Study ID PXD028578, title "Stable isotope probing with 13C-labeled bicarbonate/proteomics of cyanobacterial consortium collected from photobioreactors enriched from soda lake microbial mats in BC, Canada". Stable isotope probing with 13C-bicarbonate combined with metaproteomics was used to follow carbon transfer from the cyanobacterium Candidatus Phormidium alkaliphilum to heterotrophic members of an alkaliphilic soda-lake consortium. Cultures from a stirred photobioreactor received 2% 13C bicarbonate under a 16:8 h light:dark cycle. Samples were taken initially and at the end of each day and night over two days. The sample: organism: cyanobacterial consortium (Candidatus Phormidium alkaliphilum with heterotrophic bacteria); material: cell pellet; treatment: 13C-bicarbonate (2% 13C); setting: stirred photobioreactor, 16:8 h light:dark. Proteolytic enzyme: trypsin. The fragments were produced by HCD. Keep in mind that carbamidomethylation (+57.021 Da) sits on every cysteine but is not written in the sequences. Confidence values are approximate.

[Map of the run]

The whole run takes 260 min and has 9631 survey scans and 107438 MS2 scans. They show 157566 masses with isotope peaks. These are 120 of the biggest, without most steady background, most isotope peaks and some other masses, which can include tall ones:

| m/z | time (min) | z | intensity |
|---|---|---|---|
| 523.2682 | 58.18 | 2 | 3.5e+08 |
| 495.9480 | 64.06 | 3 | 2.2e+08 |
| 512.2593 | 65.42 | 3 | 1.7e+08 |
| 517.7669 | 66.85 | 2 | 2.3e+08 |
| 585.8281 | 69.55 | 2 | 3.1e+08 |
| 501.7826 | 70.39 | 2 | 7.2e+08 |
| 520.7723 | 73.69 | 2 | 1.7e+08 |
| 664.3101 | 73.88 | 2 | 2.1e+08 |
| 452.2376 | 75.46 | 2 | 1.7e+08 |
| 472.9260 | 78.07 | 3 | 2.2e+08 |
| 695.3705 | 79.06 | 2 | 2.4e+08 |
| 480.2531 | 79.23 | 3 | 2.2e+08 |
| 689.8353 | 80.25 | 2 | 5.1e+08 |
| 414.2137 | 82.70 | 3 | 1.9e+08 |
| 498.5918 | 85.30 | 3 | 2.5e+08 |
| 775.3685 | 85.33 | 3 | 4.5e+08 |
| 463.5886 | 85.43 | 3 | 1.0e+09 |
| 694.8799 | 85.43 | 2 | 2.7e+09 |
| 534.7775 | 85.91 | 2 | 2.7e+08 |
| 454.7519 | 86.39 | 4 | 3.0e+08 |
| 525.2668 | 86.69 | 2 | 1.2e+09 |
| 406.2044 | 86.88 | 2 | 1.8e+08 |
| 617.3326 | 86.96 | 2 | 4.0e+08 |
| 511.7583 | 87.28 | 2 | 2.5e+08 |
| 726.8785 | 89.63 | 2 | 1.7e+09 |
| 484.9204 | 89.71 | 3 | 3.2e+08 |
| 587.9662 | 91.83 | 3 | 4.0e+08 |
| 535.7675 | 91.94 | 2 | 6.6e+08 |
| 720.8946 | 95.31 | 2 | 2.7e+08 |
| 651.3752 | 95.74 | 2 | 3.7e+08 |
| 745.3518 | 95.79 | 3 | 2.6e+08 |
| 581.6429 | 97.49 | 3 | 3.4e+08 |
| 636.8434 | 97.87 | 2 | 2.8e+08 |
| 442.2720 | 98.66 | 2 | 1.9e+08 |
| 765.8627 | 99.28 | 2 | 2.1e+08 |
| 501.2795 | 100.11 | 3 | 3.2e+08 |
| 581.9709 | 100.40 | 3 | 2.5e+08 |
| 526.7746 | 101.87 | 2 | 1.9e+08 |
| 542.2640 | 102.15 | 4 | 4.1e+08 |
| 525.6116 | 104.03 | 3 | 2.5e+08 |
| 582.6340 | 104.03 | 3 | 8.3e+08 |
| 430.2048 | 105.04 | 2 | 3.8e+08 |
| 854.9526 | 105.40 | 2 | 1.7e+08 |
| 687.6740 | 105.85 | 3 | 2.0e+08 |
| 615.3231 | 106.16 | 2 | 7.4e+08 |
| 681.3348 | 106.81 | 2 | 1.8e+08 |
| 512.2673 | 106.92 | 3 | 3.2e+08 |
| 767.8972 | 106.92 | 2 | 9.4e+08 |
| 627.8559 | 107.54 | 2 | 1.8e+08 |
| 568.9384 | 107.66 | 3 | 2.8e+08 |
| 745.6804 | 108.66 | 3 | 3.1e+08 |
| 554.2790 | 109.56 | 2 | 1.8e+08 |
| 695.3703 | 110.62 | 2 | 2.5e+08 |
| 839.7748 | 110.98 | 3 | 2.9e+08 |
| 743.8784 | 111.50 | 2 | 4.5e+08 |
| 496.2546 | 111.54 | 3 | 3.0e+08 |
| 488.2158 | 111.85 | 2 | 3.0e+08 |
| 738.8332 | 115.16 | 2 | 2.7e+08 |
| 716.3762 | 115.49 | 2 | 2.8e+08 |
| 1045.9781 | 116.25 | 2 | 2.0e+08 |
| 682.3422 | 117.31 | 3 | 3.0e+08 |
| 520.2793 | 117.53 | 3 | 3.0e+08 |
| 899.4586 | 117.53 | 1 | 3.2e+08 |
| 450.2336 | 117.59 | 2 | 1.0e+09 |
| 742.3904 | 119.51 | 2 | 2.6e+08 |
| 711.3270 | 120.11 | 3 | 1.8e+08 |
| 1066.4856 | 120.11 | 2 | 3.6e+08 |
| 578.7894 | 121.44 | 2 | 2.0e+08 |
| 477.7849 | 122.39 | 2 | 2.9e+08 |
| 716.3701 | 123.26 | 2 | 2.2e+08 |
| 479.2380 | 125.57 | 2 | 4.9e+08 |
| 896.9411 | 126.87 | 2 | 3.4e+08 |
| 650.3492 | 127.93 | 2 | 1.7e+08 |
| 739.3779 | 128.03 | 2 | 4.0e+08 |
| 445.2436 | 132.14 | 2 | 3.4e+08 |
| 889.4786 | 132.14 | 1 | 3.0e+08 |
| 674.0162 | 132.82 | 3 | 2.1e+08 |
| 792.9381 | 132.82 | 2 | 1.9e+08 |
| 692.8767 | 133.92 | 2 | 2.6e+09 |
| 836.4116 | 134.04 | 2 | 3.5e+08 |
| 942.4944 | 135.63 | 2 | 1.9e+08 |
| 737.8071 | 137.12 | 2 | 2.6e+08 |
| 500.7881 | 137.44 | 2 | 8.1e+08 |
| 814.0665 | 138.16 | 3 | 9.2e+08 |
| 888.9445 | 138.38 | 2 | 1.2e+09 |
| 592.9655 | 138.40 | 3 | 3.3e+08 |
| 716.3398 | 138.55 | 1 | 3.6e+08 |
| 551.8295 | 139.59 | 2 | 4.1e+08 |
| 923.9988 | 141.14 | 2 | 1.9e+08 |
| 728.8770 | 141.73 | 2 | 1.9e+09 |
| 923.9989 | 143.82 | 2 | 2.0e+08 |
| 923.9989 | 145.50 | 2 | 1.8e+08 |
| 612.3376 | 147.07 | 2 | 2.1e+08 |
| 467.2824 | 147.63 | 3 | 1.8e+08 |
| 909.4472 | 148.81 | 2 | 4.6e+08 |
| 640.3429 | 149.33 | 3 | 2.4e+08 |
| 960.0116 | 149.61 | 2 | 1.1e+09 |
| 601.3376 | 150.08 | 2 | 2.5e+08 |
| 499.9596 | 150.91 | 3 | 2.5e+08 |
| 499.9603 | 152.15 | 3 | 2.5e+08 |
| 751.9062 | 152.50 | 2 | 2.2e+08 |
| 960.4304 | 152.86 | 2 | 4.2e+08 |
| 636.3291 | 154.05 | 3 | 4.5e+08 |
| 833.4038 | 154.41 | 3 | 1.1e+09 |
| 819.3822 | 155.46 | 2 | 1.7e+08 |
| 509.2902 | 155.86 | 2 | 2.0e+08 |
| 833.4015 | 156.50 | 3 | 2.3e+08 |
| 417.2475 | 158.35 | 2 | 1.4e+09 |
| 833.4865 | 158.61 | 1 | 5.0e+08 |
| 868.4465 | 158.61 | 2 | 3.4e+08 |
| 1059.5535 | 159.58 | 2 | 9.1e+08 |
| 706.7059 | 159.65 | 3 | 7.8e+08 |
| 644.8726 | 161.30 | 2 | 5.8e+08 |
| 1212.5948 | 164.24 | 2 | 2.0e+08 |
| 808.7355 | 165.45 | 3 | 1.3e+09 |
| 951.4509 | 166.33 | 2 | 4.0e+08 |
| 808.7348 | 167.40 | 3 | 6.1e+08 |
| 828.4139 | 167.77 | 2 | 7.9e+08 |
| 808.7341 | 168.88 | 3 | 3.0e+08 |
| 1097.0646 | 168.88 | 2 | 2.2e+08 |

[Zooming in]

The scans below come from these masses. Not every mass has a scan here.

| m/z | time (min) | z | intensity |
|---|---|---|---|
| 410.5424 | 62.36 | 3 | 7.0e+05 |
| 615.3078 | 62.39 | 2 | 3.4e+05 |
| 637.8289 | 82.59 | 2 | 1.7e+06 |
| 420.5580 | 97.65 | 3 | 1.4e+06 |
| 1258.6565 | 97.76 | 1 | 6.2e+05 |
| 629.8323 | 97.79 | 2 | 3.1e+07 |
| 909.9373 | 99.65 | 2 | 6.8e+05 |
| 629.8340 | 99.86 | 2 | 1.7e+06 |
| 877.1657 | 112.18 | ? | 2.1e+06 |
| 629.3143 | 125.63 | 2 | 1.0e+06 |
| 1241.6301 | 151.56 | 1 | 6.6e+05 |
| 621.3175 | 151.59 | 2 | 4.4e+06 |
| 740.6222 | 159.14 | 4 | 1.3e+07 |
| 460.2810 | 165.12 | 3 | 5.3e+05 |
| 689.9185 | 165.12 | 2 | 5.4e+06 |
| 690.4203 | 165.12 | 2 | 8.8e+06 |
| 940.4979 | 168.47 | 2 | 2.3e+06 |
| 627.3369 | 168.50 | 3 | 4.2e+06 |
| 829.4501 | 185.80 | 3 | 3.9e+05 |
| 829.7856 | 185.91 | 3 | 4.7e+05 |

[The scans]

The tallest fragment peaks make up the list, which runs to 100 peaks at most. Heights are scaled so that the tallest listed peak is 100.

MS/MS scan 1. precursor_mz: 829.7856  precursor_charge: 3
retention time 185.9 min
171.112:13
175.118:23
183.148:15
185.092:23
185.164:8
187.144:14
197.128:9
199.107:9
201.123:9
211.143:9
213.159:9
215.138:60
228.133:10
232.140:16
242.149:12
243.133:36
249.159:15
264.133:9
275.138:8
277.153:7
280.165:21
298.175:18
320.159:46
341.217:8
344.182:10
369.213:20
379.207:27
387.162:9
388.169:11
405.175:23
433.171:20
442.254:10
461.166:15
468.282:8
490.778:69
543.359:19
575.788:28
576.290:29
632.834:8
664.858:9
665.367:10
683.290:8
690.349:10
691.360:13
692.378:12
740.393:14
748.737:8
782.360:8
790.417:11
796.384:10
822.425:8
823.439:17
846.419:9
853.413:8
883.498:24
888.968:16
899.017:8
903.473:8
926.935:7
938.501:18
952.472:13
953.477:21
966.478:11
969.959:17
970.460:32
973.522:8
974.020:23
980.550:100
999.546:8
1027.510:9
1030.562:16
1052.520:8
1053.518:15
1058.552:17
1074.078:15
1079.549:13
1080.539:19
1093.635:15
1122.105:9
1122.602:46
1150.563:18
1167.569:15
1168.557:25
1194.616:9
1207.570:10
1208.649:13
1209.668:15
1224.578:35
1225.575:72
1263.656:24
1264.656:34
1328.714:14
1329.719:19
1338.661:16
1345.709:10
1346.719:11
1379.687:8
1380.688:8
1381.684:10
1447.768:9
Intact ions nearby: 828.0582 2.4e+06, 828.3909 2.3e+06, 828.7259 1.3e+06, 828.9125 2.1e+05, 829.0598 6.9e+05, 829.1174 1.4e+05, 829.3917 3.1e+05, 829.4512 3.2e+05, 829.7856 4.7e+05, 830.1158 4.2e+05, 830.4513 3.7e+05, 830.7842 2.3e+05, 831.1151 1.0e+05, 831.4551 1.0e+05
Interpreted peaks:
175.118,y1 +R
543.359,y5
883.498,y8 +PQD
442.254,y8^2
980.550,y9 +P
490.778,y9^2
1093.635,y10 +I
973.522,y18^2
1122.105,y21^2 +PSL
243.133,b2 +IE
1263.656,b12
215.138,a2
823.439,parent-17^3
280.165,internal-PSL-18
298.175,internal-PSL
369.213,internal-PSLA
468.282,internal-PSLAV
974.020,y18^2 iso1
1122.602,y21^2 iso1
1264.656,b12 iso1
Suggested sequence: IEPSLAVTDISHEIPPQDILAAR isolated at M+2
Conf.: 0.90

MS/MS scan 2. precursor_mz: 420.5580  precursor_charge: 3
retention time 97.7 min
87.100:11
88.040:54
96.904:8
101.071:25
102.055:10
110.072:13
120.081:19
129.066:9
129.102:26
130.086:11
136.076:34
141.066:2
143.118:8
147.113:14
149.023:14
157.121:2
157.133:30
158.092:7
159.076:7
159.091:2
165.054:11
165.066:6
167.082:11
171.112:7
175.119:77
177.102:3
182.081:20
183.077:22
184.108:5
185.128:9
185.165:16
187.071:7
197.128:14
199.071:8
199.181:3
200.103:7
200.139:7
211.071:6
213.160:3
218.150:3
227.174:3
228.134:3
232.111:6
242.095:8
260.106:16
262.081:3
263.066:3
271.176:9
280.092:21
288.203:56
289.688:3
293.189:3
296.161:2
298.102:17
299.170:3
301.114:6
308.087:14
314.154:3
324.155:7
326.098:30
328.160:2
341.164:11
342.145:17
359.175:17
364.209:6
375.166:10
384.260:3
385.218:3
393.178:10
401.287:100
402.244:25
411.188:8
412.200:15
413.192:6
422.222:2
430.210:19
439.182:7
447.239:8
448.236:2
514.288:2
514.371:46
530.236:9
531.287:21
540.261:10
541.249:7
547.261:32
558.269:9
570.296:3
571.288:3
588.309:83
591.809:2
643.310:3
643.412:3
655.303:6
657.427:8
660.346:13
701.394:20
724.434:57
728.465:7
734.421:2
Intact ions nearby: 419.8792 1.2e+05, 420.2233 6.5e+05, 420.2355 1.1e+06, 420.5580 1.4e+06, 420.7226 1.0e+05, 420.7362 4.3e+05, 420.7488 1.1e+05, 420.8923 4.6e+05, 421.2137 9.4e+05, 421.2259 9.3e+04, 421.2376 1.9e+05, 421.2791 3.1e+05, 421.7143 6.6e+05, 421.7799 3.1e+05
Interpreted peaks:
175.119,y1 +R
288.203,y2 +I
402.244,y3 +N
531.287,y4 +E
588.309,y5 +G
701.394,y6 +L
260.106,b2 +QM
359.175,b3 +V
430.210,b4 +A
558.269,b5 +Q
158.092,y1-17
271.176,y2-17
385.218,y3-17
570.296,y5-18
571.288,y5-17
242.095,b2-18
341.164,b3-18
342.145,b3-17
412.200,b4-18
540.261,b5-18
101.071,a1
232.111,a2
299.170,internal-VAQ
301.114,internal-GEN
102.055,Imm-E
Suggested sequence: QMVAQLGENIR isolated at M+1
Conf.: 0.99

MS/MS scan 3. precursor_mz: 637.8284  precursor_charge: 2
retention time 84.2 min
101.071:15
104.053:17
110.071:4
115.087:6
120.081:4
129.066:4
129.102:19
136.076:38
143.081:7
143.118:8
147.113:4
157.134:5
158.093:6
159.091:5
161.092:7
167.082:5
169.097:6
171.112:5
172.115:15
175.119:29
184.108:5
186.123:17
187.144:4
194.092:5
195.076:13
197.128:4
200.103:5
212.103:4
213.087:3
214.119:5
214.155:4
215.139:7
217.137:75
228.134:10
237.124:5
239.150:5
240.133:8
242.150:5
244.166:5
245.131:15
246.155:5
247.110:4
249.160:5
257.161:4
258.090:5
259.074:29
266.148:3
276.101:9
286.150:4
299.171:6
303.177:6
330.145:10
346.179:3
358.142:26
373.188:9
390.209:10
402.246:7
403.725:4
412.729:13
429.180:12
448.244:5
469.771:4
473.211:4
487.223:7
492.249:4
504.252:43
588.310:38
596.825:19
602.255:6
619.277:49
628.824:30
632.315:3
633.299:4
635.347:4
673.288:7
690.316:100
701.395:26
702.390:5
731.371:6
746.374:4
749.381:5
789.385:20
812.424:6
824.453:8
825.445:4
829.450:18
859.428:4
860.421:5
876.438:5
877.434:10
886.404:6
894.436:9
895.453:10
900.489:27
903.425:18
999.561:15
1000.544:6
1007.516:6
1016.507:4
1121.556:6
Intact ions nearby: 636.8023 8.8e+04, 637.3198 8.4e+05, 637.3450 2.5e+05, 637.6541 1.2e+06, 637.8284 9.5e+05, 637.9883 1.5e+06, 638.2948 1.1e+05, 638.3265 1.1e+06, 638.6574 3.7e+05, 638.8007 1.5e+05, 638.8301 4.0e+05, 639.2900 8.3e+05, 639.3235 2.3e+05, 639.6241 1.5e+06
Interpreted peaks:
175.119,y1 +R
402.246,y3 +NI
588.310,y5 +GE
701.395,y6 +L
829.450,y7 +Q
900.489,y8 +A
999.561,y9 +V
276.101,b2 +QM(+15.99)
158.093,y1-17
812.424,y7-17
212.103,b2-64
258.090,b2-18
259.074,b2-17
358.142,b3-17
429.180,b4-17
101.071,a1
628.824,parent-18^2
299.171,internal-VAQ
104.053,Imm-M
Suggested sequence: QM(+15.99)VAQLGENIR
Conf.: 0.99
Probably mixed in: MIQKETYLNVADNSGAR, charge 3, m/z 637.32; its peaks: b2 245.131, y2 246.155, y3 303.177, b3 373.188, y4 390.209, y5 504.252, y6 619.277, y7 690.316, b6 731.371, y8 789.385, b7 894.436, y9 903.425, b8 1007.516, y10 1016.507

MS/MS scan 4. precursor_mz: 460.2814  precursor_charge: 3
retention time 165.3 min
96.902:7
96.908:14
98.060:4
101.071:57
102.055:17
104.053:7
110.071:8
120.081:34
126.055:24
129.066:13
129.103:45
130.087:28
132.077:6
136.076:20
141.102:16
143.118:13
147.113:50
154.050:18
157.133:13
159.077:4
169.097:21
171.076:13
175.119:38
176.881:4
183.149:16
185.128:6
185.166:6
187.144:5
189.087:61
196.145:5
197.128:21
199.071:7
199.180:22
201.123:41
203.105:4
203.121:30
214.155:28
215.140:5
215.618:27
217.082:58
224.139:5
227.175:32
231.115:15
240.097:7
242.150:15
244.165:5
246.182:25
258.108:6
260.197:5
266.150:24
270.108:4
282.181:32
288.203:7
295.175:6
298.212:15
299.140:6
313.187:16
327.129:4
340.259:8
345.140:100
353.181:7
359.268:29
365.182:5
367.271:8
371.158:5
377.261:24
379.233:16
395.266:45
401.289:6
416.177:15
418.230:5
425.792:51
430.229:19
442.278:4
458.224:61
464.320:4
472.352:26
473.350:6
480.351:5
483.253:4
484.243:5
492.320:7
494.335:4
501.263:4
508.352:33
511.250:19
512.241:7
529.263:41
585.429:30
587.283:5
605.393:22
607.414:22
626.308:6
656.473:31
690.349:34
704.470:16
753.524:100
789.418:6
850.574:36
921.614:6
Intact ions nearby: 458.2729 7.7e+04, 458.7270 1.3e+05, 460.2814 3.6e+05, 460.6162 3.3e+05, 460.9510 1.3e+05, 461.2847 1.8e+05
Interpreted peaks:
147.113,y1 +K
246.182,y2 +V
359.268,y3 +L
472.352,y4 +L
585.429,y5 +L
656.473,y6 +A
753.524,y7 +P
377.261,y7^2
850.574,y8 +P
425.792,y8^2
921.614,y9 +A
217.082,b2 +SE
345.140,b3 +Q
458.224,b4 +I
529.263,b5 +A
626.308,b6 +P
129.103,y1-18
130.087,y1-17
199.071,b2-18
327.129,b3-18
511.250,b5-18
512.241,b5-17
189.087,a2
430.229,a4
141.102,internal-AP-28
157.133,internal-IA-28
169.097,internal-AP
185.128,internal-IA
199.180,internal-LL-28
214.155,internal-QI-28
227.175,internal-LL
240.097,internal-EQ-18
242.150,internal-QI
258.108,internal-EQ
266.150,internal-APP
282.181,internal-IAP
298.212,internal-ALL
313.187,internal-QIA
340.259,internal-LLL
379.233,internal-IAPP
395.266,internal-PALL
492.320,internal-PPALL
508.352,internal-PALLL
101.071,Imm-Q
102.055,Imm-E
Suggested sequence: SEQIAPPALLLVK
Conf.: 0.99

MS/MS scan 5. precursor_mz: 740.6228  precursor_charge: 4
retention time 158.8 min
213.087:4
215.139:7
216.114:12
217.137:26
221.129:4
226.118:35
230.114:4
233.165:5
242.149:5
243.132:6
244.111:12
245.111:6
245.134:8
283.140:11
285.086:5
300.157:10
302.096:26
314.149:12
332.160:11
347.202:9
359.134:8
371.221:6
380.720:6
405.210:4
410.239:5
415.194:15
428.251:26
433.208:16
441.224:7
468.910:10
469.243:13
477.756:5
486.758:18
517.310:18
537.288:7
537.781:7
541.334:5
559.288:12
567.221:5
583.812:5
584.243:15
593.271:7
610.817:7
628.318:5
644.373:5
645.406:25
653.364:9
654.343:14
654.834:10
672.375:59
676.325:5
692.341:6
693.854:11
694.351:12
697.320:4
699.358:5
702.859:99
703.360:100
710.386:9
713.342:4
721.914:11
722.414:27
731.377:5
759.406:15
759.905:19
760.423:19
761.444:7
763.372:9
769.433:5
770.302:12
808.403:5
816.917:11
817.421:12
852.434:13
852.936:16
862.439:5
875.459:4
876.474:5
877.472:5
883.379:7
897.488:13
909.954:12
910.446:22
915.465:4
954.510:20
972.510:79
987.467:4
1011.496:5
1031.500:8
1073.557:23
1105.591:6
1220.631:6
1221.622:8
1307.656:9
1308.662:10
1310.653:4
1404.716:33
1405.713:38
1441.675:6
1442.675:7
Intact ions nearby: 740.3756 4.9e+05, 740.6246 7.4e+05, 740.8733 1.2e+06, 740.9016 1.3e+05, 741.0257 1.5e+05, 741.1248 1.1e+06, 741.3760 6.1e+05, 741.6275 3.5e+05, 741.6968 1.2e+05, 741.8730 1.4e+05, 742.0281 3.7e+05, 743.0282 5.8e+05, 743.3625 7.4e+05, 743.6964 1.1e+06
Interpreted peaks: -
Suggested sequence: no reliable match

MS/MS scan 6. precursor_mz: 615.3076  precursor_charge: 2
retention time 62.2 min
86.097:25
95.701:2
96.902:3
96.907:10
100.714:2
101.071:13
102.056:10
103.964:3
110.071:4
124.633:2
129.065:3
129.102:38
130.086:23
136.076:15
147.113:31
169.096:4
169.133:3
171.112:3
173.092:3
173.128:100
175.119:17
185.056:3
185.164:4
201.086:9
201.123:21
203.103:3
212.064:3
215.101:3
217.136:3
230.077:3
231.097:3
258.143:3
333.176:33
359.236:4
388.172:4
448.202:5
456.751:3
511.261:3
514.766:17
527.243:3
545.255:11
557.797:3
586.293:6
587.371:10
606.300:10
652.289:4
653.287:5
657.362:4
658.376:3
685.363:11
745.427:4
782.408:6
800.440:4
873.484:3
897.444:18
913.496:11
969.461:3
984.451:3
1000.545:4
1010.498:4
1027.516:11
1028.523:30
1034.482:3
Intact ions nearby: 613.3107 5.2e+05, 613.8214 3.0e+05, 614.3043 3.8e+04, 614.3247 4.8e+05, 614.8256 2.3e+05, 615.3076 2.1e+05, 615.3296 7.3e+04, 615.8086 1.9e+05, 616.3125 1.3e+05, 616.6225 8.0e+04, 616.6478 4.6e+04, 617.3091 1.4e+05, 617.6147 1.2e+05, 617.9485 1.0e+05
Interpreted peaks:
147.113,y1 +K
333.176,y3 +GE
448.202,y4 +N(+0.98)
545.255,y5 +P
1000.545,y9
557.797,y10^2 +N
230.077,b2 +DN
586.293,b5 +SLR
685.363,b6 +V
782.408,b7 +P
897.444,b8 +N(+0.98)
129.102,y1-18
130.086,y1-17
258.143,y2-18
527.243,y5-18
212.064,b2-18
606.300,parent-18^2
86.097,Imm-L/I
102.056,Imm-E
Suggested sequence: DNSLRVPN(+0.98)GEK
Conf.: 0.99

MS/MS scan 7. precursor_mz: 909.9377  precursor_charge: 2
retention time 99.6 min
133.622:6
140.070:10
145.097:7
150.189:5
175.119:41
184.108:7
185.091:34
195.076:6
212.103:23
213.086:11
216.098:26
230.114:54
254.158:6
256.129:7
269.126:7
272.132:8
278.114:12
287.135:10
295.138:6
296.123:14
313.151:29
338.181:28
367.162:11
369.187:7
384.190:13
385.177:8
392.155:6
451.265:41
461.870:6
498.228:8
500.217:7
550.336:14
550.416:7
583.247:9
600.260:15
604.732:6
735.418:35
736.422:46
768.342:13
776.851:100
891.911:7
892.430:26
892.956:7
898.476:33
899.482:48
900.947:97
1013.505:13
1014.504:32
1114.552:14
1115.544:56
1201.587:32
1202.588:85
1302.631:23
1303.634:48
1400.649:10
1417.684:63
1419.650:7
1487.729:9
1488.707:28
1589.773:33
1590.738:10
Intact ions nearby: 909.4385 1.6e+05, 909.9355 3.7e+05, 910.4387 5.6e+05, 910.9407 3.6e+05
Interpreted peaks:
175.119,y1 +R
338.181,y2 +Y
451.265,y3 +L
550.336,y4 +V
735.418,y6 +GQ
898.476,y7 +Y
1013.505,y8 +D
1114.552,y9 +T
1201.587,y10 +S
1302.631,y11 +T
1487.729,y13 +AN
230.114,b2 +QT
212.103,b2-18
213.086,b2-17
313.151,b3-18
384.190,b4-18
385.177,b4-17
498.228,b5-18
600.260,b6-17
269.126,internal-TAN-18
287.135,internal-TAN
736.422,y6 iso1
899.482,y7 iso1
1014.504,y8 iso1
1202.588,y10 iso1
1303.634,y11 iso1
Suggested sequence: QTTANTSTDYGQVLYR isolated at M+1
Conf.: 0.99

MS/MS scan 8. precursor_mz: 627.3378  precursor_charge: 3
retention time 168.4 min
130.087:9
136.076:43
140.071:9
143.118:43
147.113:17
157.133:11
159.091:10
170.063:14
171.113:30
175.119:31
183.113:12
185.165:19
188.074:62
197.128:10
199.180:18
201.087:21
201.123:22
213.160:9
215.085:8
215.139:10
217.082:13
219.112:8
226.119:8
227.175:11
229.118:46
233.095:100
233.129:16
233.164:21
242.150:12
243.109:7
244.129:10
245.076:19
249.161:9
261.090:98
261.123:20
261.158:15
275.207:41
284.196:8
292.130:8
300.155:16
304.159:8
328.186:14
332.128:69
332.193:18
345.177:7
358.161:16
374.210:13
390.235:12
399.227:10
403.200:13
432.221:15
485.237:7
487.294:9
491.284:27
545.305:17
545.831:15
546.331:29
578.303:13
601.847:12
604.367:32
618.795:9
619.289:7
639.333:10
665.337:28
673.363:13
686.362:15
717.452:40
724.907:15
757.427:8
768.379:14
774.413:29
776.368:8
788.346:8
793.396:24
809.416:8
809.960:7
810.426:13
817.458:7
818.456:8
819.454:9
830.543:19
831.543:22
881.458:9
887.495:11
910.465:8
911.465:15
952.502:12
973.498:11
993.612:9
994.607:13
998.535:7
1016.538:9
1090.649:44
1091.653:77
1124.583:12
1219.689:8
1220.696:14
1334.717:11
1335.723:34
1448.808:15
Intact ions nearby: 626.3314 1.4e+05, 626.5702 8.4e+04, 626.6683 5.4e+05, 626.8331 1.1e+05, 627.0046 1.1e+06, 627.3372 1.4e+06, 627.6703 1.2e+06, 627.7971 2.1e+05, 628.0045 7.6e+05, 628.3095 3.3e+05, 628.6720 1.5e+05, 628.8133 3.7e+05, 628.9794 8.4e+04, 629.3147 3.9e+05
Interpreted peaks:
175.119,y1 +R
304.159,y2 +E
432.221,y3 +Q
545.305,y4 +L
673.363,y5 +Q
774.413,y6 +T
887.495,y7 +L
1016.538,y8 +E
810.426,y13^2
261.158,b2 +IF
332.193,b3 +A
998.535,y8-18
233.164,a2
136.076,Imm-Y
Suggested sequence: IFALYQQELTQLQER
Conf.: 0.90
Probably mixed in: MKGQQIIQAIESEYLK, charge 3, m/z 627.00; its peaks: y1 147.113, y5 639.333, b6 686.362, y6 768.379, y7 881.458, y8 952.502

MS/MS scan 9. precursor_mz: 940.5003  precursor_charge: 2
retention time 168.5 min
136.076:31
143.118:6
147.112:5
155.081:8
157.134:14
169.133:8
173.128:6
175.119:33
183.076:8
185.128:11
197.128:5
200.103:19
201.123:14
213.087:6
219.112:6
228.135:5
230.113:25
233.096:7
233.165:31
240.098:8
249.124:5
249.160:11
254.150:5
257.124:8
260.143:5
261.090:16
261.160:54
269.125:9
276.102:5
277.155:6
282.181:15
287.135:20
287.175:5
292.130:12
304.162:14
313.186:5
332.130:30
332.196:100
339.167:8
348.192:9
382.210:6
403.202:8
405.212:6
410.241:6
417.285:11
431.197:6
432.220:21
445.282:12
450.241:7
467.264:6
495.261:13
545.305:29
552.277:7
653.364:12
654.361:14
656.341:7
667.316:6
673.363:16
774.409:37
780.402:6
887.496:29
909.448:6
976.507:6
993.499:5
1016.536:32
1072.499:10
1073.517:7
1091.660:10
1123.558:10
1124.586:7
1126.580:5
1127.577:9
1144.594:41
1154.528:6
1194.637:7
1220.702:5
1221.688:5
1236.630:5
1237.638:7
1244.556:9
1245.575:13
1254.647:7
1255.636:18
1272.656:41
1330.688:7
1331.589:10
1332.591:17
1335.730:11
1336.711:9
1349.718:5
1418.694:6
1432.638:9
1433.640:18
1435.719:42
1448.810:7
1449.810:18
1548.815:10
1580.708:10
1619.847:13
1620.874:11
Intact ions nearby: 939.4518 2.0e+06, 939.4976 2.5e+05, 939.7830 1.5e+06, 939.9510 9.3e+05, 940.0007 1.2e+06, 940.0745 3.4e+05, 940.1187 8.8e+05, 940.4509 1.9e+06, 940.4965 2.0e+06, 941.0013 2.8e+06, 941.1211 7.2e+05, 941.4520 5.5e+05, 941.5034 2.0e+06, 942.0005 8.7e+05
Same neutral mass as scan 8, at another charge and at about the same time. Shared peaks include scan 8's y1, y2, y3, y4, y5, y6, y7 and y8.
Interpreted peaks:
175.119,y1 +R
304.162,y2 +E
432.220,y3 +Q
545.305,y4 +L
673.363,y5 +Q
774.409,y6 +T
887.496,y7 +L
1016.536,y8 +E
1144.594,y9 +Q
1272.656,y10 +Q
1435.719,y11 +Y
1548.815,y12 +L
1619.847,y13 +A
261.160,b2 +IF
332.196,b3 +A
445.282,b4 +L
993.499,b8
287.135,y2-17
656.341,y5-17
1126.580,y9-18
1127.577,y9-17
1254.647,y10-18
1255.636,y10-17
1418.694,y11-17
233.165,a2
417.285,a4
157.134,internal-AL-28
185.128,internal-AL
219.112,internal-FA
230.113,internal-TQ
249.160,internal-LY-28
257.124,internal-QQ
277.155,internal-LY
292.130,internal-YQ
348.192,internal-ALY
405.212,internal-LYQ
495.261,internal-FALY
136.076,Imm-Y
Suggested sequence: IFALYQQELTQLQER
Conf.: 0.99

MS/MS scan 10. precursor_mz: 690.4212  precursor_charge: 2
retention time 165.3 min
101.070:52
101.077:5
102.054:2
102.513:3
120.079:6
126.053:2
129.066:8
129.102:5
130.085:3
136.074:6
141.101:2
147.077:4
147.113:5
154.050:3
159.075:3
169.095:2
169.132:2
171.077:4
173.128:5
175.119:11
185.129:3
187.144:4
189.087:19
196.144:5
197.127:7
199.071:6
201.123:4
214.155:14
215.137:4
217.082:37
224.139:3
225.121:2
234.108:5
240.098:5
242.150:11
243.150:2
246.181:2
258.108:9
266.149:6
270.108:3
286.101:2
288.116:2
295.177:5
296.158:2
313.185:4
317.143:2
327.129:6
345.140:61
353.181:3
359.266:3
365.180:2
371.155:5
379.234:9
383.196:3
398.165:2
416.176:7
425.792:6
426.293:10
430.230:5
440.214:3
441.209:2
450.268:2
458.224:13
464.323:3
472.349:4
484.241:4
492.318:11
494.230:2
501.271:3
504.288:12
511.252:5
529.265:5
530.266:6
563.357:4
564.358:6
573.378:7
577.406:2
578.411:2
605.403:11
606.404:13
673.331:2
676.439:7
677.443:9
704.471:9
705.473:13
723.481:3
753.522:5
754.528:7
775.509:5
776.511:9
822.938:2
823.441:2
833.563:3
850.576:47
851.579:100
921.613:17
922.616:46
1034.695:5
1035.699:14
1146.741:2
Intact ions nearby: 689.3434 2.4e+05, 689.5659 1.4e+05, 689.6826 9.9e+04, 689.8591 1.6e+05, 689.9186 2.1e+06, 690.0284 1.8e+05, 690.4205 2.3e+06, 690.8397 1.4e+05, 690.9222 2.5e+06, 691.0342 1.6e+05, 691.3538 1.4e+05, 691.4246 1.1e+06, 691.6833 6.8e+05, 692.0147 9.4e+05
Interpreted peaks:
147.113,y1 +K
246.181,y2 +V
359.266,y3 +L
472.349,y4 +L
753.522,y7 +PAL
850.576,y8 +P
425.792,y8^2
921.613,y9 +A
1034.695,y10 +I
217.082,b2 +SE
345.140,b3 +Q
458.224,b4 +I
529.265,b5 +A
129.102,y1-18
130.085,y1-17
199.071,b2-18
327.129,b3-18
440.214,b4-18
511.252,b5-18
189.087,a2
317.143,a3
430.230,a4
266.149,internal-APP
313.185,internal-QIA
379.234,internal-IAPP
492.318,internal-PPALL
605.403,internal-PPALLL
101.070,Imm-Q
102.054,Imm-E
426.293,y8^2 iso1
530.266,b5 iso1
606.404,internal-PPALLL iso1
754.528,y7 iso1
851.579,y8 iso1
922.616,y9 iso1
1035.699,y10 iso1
Suggested sequence: SEQIAPPALLLVK isolated at M+1
Conf.: 0.99

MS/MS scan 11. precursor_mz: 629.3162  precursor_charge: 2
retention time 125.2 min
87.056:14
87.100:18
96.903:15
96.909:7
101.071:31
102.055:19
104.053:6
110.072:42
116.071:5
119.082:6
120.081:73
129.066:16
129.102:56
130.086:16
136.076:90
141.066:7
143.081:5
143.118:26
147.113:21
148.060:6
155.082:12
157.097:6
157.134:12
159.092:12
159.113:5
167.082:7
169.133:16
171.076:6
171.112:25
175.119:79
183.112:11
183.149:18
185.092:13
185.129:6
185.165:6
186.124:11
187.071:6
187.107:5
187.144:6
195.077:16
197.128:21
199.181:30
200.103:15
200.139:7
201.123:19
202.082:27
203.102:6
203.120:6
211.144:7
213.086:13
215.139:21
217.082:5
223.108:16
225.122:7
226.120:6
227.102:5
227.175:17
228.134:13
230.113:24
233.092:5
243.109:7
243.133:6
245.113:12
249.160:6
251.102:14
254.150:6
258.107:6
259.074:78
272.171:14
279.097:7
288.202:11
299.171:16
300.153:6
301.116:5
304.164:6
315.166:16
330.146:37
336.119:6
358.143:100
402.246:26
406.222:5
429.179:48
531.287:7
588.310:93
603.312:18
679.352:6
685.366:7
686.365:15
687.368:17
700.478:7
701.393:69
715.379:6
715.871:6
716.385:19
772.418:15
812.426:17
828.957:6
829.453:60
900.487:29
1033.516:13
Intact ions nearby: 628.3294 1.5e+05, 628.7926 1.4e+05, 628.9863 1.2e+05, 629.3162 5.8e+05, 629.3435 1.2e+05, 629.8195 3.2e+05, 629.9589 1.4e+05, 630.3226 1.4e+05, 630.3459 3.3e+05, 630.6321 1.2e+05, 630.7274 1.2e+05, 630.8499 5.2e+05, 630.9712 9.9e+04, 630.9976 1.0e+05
Compared with scan 3, the neutral mass is about 17.02 Da lighter. The peaks in common include scan 3's y1, y3, y5, y6, y7 and y8. Moved by the same mass: that scan's b2 to 259.074.
Interpreted peaks:
175.119,y1 +R
288.202,y2 +I
402.246,y3 +N
531.287,y4 +E
588.310,y5 +G
701.393,y6 +L
829.453,y7 +Q
900.487,y8 +A
259.074,b2 +(-17.03)-QM(+15.99)
358.143,b3 +V
429.179,b4 +A
812.426,y7-17
406.222,y7-18^2
195.077,b2-64
330.146,a3
299.171,internal-VAQ
300.153,internal-LGE
301.116,internal-GEN
87.056,Imm-N
101.071,Imm-Q
102.055,Imm-E
104.053,Imm-M
Suggested sequence: (-17.03)-QM(+15.99)VAQLGENIR
Conf.: 0.99

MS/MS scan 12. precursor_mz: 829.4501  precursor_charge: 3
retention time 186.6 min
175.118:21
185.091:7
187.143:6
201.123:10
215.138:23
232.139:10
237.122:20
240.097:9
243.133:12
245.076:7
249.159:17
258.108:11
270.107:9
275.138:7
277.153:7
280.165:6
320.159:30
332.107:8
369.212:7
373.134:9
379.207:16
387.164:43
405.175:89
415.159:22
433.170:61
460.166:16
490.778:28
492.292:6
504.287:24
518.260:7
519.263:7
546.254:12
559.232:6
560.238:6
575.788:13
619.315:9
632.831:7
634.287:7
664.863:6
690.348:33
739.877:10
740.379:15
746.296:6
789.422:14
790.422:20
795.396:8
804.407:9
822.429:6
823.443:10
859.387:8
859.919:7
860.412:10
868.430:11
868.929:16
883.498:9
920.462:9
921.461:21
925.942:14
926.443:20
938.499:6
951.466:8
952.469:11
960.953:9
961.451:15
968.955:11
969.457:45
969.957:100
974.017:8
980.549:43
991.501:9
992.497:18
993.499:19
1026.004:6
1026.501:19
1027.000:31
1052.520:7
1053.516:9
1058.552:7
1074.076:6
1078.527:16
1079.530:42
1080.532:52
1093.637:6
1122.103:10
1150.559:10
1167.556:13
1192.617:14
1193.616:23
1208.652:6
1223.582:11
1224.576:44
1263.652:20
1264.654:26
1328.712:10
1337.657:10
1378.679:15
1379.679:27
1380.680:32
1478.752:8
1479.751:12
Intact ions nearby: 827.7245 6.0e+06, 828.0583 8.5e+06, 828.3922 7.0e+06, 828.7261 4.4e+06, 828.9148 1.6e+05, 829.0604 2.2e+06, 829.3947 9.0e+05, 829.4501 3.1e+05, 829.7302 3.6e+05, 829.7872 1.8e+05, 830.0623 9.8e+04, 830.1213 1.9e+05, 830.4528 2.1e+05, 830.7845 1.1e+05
Interpreted peaks:
175.118,y1 +R
883.498,y8
980.549,y9 +P
490.778,y9^2
1093.637,y10 +I
1122.103,y21^2
243.133,b2 +IE
1263.652,b12
215.138,a2
823.443,parent-17^3
1264.654,b12 iso1
Suggested sequence: IEPSLAVTDISHEIPPQDILAAR isolated at M+1
Conf.: 0.80

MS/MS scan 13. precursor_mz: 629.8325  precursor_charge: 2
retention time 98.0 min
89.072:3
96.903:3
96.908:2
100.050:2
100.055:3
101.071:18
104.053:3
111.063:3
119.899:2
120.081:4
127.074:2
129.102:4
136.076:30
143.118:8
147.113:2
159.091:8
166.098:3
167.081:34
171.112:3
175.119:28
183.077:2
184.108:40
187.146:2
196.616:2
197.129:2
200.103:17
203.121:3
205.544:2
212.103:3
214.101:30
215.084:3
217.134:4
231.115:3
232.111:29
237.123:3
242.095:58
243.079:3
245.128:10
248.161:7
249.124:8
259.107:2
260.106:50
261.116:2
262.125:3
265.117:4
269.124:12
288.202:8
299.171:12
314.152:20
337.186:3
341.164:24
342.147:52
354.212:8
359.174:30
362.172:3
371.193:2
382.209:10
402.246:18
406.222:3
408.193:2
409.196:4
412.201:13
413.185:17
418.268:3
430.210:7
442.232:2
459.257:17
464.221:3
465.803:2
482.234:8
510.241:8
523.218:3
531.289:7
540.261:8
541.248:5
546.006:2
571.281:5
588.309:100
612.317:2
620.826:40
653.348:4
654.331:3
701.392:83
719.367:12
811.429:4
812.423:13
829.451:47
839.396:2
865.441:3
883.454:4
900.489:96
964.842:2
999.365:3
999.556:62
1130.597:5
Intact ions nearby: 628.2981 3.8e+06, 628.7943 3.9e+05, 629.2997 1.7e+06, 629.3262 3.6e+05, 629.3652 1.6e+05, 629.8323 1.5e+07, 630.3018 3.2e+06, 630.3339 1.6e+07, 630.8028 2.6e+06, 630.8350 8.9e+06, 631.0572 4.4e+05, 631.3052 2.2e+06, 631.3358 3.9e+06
Relative to scan 3, this peptide measures about 15.99 Da lighter. Recurring here: that scan's y1, y3, y5, y6, y7, y8 and y9. Shifted by that mass: that scan's b2 to 260.106.
Interpreted peaks:
175.119,y1 +R
288.202,y2 +I
402.246,y3 +N
531.289,y4 +E
588.309,y5 +G
701.392,y6 +L
829.451,y7 +Q
900.489,y8 +A
999.556,y9 +V
1130.597,y10 +M
260.106,b2 +QM
359.174,b3 +V
430.210,b4 +A
571.281,y5-17
812.423,y7-17
406.222,y7-18^2
883.454,y8-17
442.232,y8-17^2
242.095,b2-18
243.079,b2-17
341.164,b3-18
342.147,b3-17
412.201,b4-18
413.185,b4-17
540.261,b5-18
541.248,b5-17
653.348,b6-18
654.331,b6-17
101.071,a1
232.111,a2
620.826,parent-18^2
143.118,internal-VA-28
171.112,internal-VA
200.103,internal-AQ
203.121,internal-MV-28
231.115,internal-MV
299.171,internal-VAQ
104.053,Imm-M
Suggested sequence: QMVAQLGENIR
Conf.: 0.99

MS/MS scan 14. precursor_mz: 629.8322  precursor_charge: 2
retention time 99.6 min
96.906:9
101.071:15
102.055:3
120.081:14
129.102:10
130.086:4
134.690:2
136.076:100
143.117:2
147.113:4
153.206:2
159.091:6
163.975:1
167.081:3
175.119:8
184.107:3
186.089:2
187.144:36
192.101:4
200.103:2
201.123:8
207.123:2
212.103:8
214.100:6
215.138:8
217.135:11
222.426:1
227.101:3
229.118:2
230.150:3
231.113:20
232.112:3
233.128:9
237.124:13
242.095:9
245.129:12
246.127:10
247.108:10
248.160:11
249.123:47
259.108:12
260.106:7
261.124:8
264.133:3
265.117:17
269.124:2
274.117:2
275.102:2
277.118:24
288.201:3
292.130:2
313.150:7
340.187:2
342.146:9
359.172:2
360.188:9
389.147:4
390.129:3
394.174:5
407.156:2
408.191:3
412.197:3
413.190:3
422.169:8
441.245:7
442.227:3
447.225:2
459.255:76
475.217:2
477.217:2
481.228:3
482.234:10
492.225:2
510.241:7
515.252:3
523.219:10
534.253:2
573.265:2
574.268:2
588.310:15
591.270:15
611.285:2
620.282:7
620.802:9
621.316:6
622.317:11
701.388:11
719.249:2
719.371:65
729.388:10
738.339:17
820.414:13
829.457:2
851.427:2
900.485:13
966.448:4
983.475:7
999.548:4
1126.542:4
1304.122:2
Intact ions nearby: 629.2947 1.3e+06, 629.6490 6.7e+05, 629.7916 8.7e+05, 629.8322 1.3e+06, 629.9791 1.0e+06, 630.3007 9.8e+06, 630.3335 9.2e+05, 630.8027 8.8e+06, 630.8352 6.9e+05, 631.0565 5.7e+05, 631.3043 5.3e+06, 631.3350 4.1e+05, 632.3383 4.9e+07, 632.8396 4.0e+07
Same precursor as scan 13, but 2 min later. The peaks in common include scan 13's b3, y1, y2, y5, y6, y7, y8 and y9.
Interpreted peaks:
175.119,y1 +R
288.201,y2 +I
588.310,y5 +GEN
701.388,y6 +L
829.457,y7 +Q
900.485,y8 +A
999.548,y9 +V
260.106,b2 +QM
359.172,b3 +V
442.227,y8-17^2
242.095,b2-18
342.146,b3-17
412.197,b4-18
413.190,b4-17
101.071,a1
232.112,a2
621.316,parent-17^2
102.055,Imm-E
Suggested sequence: QMVAQLGENIR
Conf.: 0.90
Probably mixed in: EFYTPYPNTK, charge 2, m/z 630.30; its peaks: y1 147.113, y2 248.160, b2 277.118, y4 459.255, y5 622.317, y6 719.371, y7 820.414, y8 983.475

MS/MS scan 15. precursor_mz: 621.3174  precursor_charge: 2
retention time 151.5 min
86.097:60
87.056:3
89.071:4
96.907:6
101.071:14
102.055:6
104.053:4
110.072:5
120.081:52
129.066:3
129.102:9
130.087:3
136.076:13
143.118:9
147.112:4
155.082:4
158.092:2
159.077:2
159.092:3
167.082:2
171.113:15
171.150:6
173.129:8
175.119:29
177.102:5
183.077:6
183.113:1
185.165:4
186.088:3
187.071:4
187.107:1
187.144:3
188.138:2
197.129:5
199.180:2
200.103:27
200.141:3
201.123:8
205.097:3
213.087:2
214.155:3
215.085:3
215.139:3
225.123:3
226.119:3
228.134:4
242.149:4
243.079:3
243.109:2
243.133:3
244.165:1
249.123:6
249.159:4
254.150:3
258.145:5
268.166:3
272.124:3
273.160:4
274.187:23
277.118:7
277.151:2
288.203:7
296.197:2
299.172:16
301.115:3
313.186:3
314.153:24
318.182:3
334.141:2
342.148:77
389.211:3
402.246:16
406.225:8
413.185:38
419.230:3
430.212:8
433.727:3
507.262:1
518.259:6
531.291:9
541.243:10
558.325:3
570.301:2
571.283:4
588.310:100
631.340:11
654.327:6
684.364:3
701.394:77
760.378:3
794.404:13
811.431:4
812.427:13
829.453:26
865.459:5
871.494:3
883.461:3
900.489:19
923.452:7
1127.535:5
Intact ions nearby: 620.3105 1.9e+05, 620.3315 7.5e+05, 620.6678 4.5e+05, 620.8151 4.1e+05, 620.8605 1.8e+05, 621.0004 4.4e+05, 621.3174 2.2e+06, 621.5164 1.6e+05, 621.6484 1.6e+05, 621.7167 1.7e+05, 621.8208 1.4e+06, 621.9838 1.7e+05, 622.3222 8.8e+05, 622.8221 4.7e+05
Relative to scan 11, this peptide measures about 16.00 Da lighter. Shared peaks include that scan's y1, y2, y3, y4, y5, y6, y7 and y8. Moved by the same mass: that scan's b2 to 243.079, b3 to 342.148, b4 to 413.185.
Interpreted peaks:
175.119,y1 +R
288.203,y2 +I
402.246,y3 +N
531.291,y4 +E
588.310,y5 +G
701.394,y6 +L
829.453,y7 +Q
900.489,y8 +A
243.079,b2 +(-17.03)-QM
342.148,b3 +V
413.185,b4 +A
541.243,b5 +Q
654.327,b6 +L
158.092,y1-17
570.301,y5-18
571.283,y5-17
684.364,y6-17
812.427,y7-17
406.225,y7-18^2
883.461,y8-17
215.085,a2
314.153,a3
159.077,internal-GE-28
187.071,internal-GE
200.103,internal-AQ
200.141,internal-NI-28
214.155,internal-QL-28
228.134,internal-NI
242.149,internal-QL
299.172,internal-VAQ
301.115,internal-GEN
313.186,internal-AQL
430.212,internal-MVAQ
86.097,Imm-L/I
87.056,Imm-N
101.071,Imm-Q
102.055,Imm-E
104.053,Imm-M
Suggested sequence: (-17.03)-QMVAQLGENIR
Conf.: 0.99
Probably mixed in: LGFEYLEDVR, charge 2, m/z 620.82; its peaks: b2 171.113, y2 274.187, b3 318.182, y4 518.259, y5 631.340, y6 794.404, y7 923.452, y9 1127.535

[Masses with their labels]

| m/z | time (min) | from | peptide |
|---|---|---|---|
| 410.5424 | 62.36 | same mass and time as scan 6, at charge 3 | DNSLRVPN(+0.98)GEK |
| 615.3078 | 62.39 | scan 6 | DNSLRVPN(+0.98)GEK |
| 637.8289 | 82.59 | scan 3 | QM(+15.99)VAQLGENIR |
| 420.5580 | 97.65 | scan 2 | QMVAQLGENIR isolated at M+1 |
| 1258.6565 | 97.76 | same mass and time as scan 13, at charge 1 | QMVAQLGENIR |
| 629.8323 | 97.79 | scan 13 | QMVAQLGENIR |
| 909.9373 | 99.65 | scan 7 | QTTANTSTDYGQVLYR isolated at M+1 |
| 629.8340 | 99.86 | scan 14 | QMVAQLGENIR |
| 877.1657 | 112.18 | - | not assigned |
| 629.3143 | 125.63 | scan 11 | (-17.03)-QM(+15.99)VAQLGENIR |
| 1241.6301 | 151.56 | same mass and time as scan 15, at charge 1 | (-17.03)-QMVAQLGENIR |
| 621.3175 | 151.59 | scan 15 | (-17.03)-QMVAQLGENIR |
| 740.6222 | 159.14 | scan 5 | not assigned |
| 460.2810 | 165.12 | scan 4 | SEQIAPPALLLVK |
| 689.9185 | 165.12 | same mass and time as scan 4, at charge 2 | SEQIAPPALLLVK |
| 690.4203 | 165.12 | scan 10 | SEQIAPPALLLVK isolated at M+1 |
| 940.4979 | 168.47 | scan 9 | IFALYQQELTQLQER |
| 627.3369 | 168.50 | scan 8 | IFALYQQELTQLQER |
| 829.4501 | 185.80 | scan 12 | IEPSLAVTDISHEIPPQDILAAR isolated at M+1 (uncertain) |
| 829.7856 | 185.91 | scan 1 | IEPSLAVTDISHEIPPQDILAAR isolated at M+2 |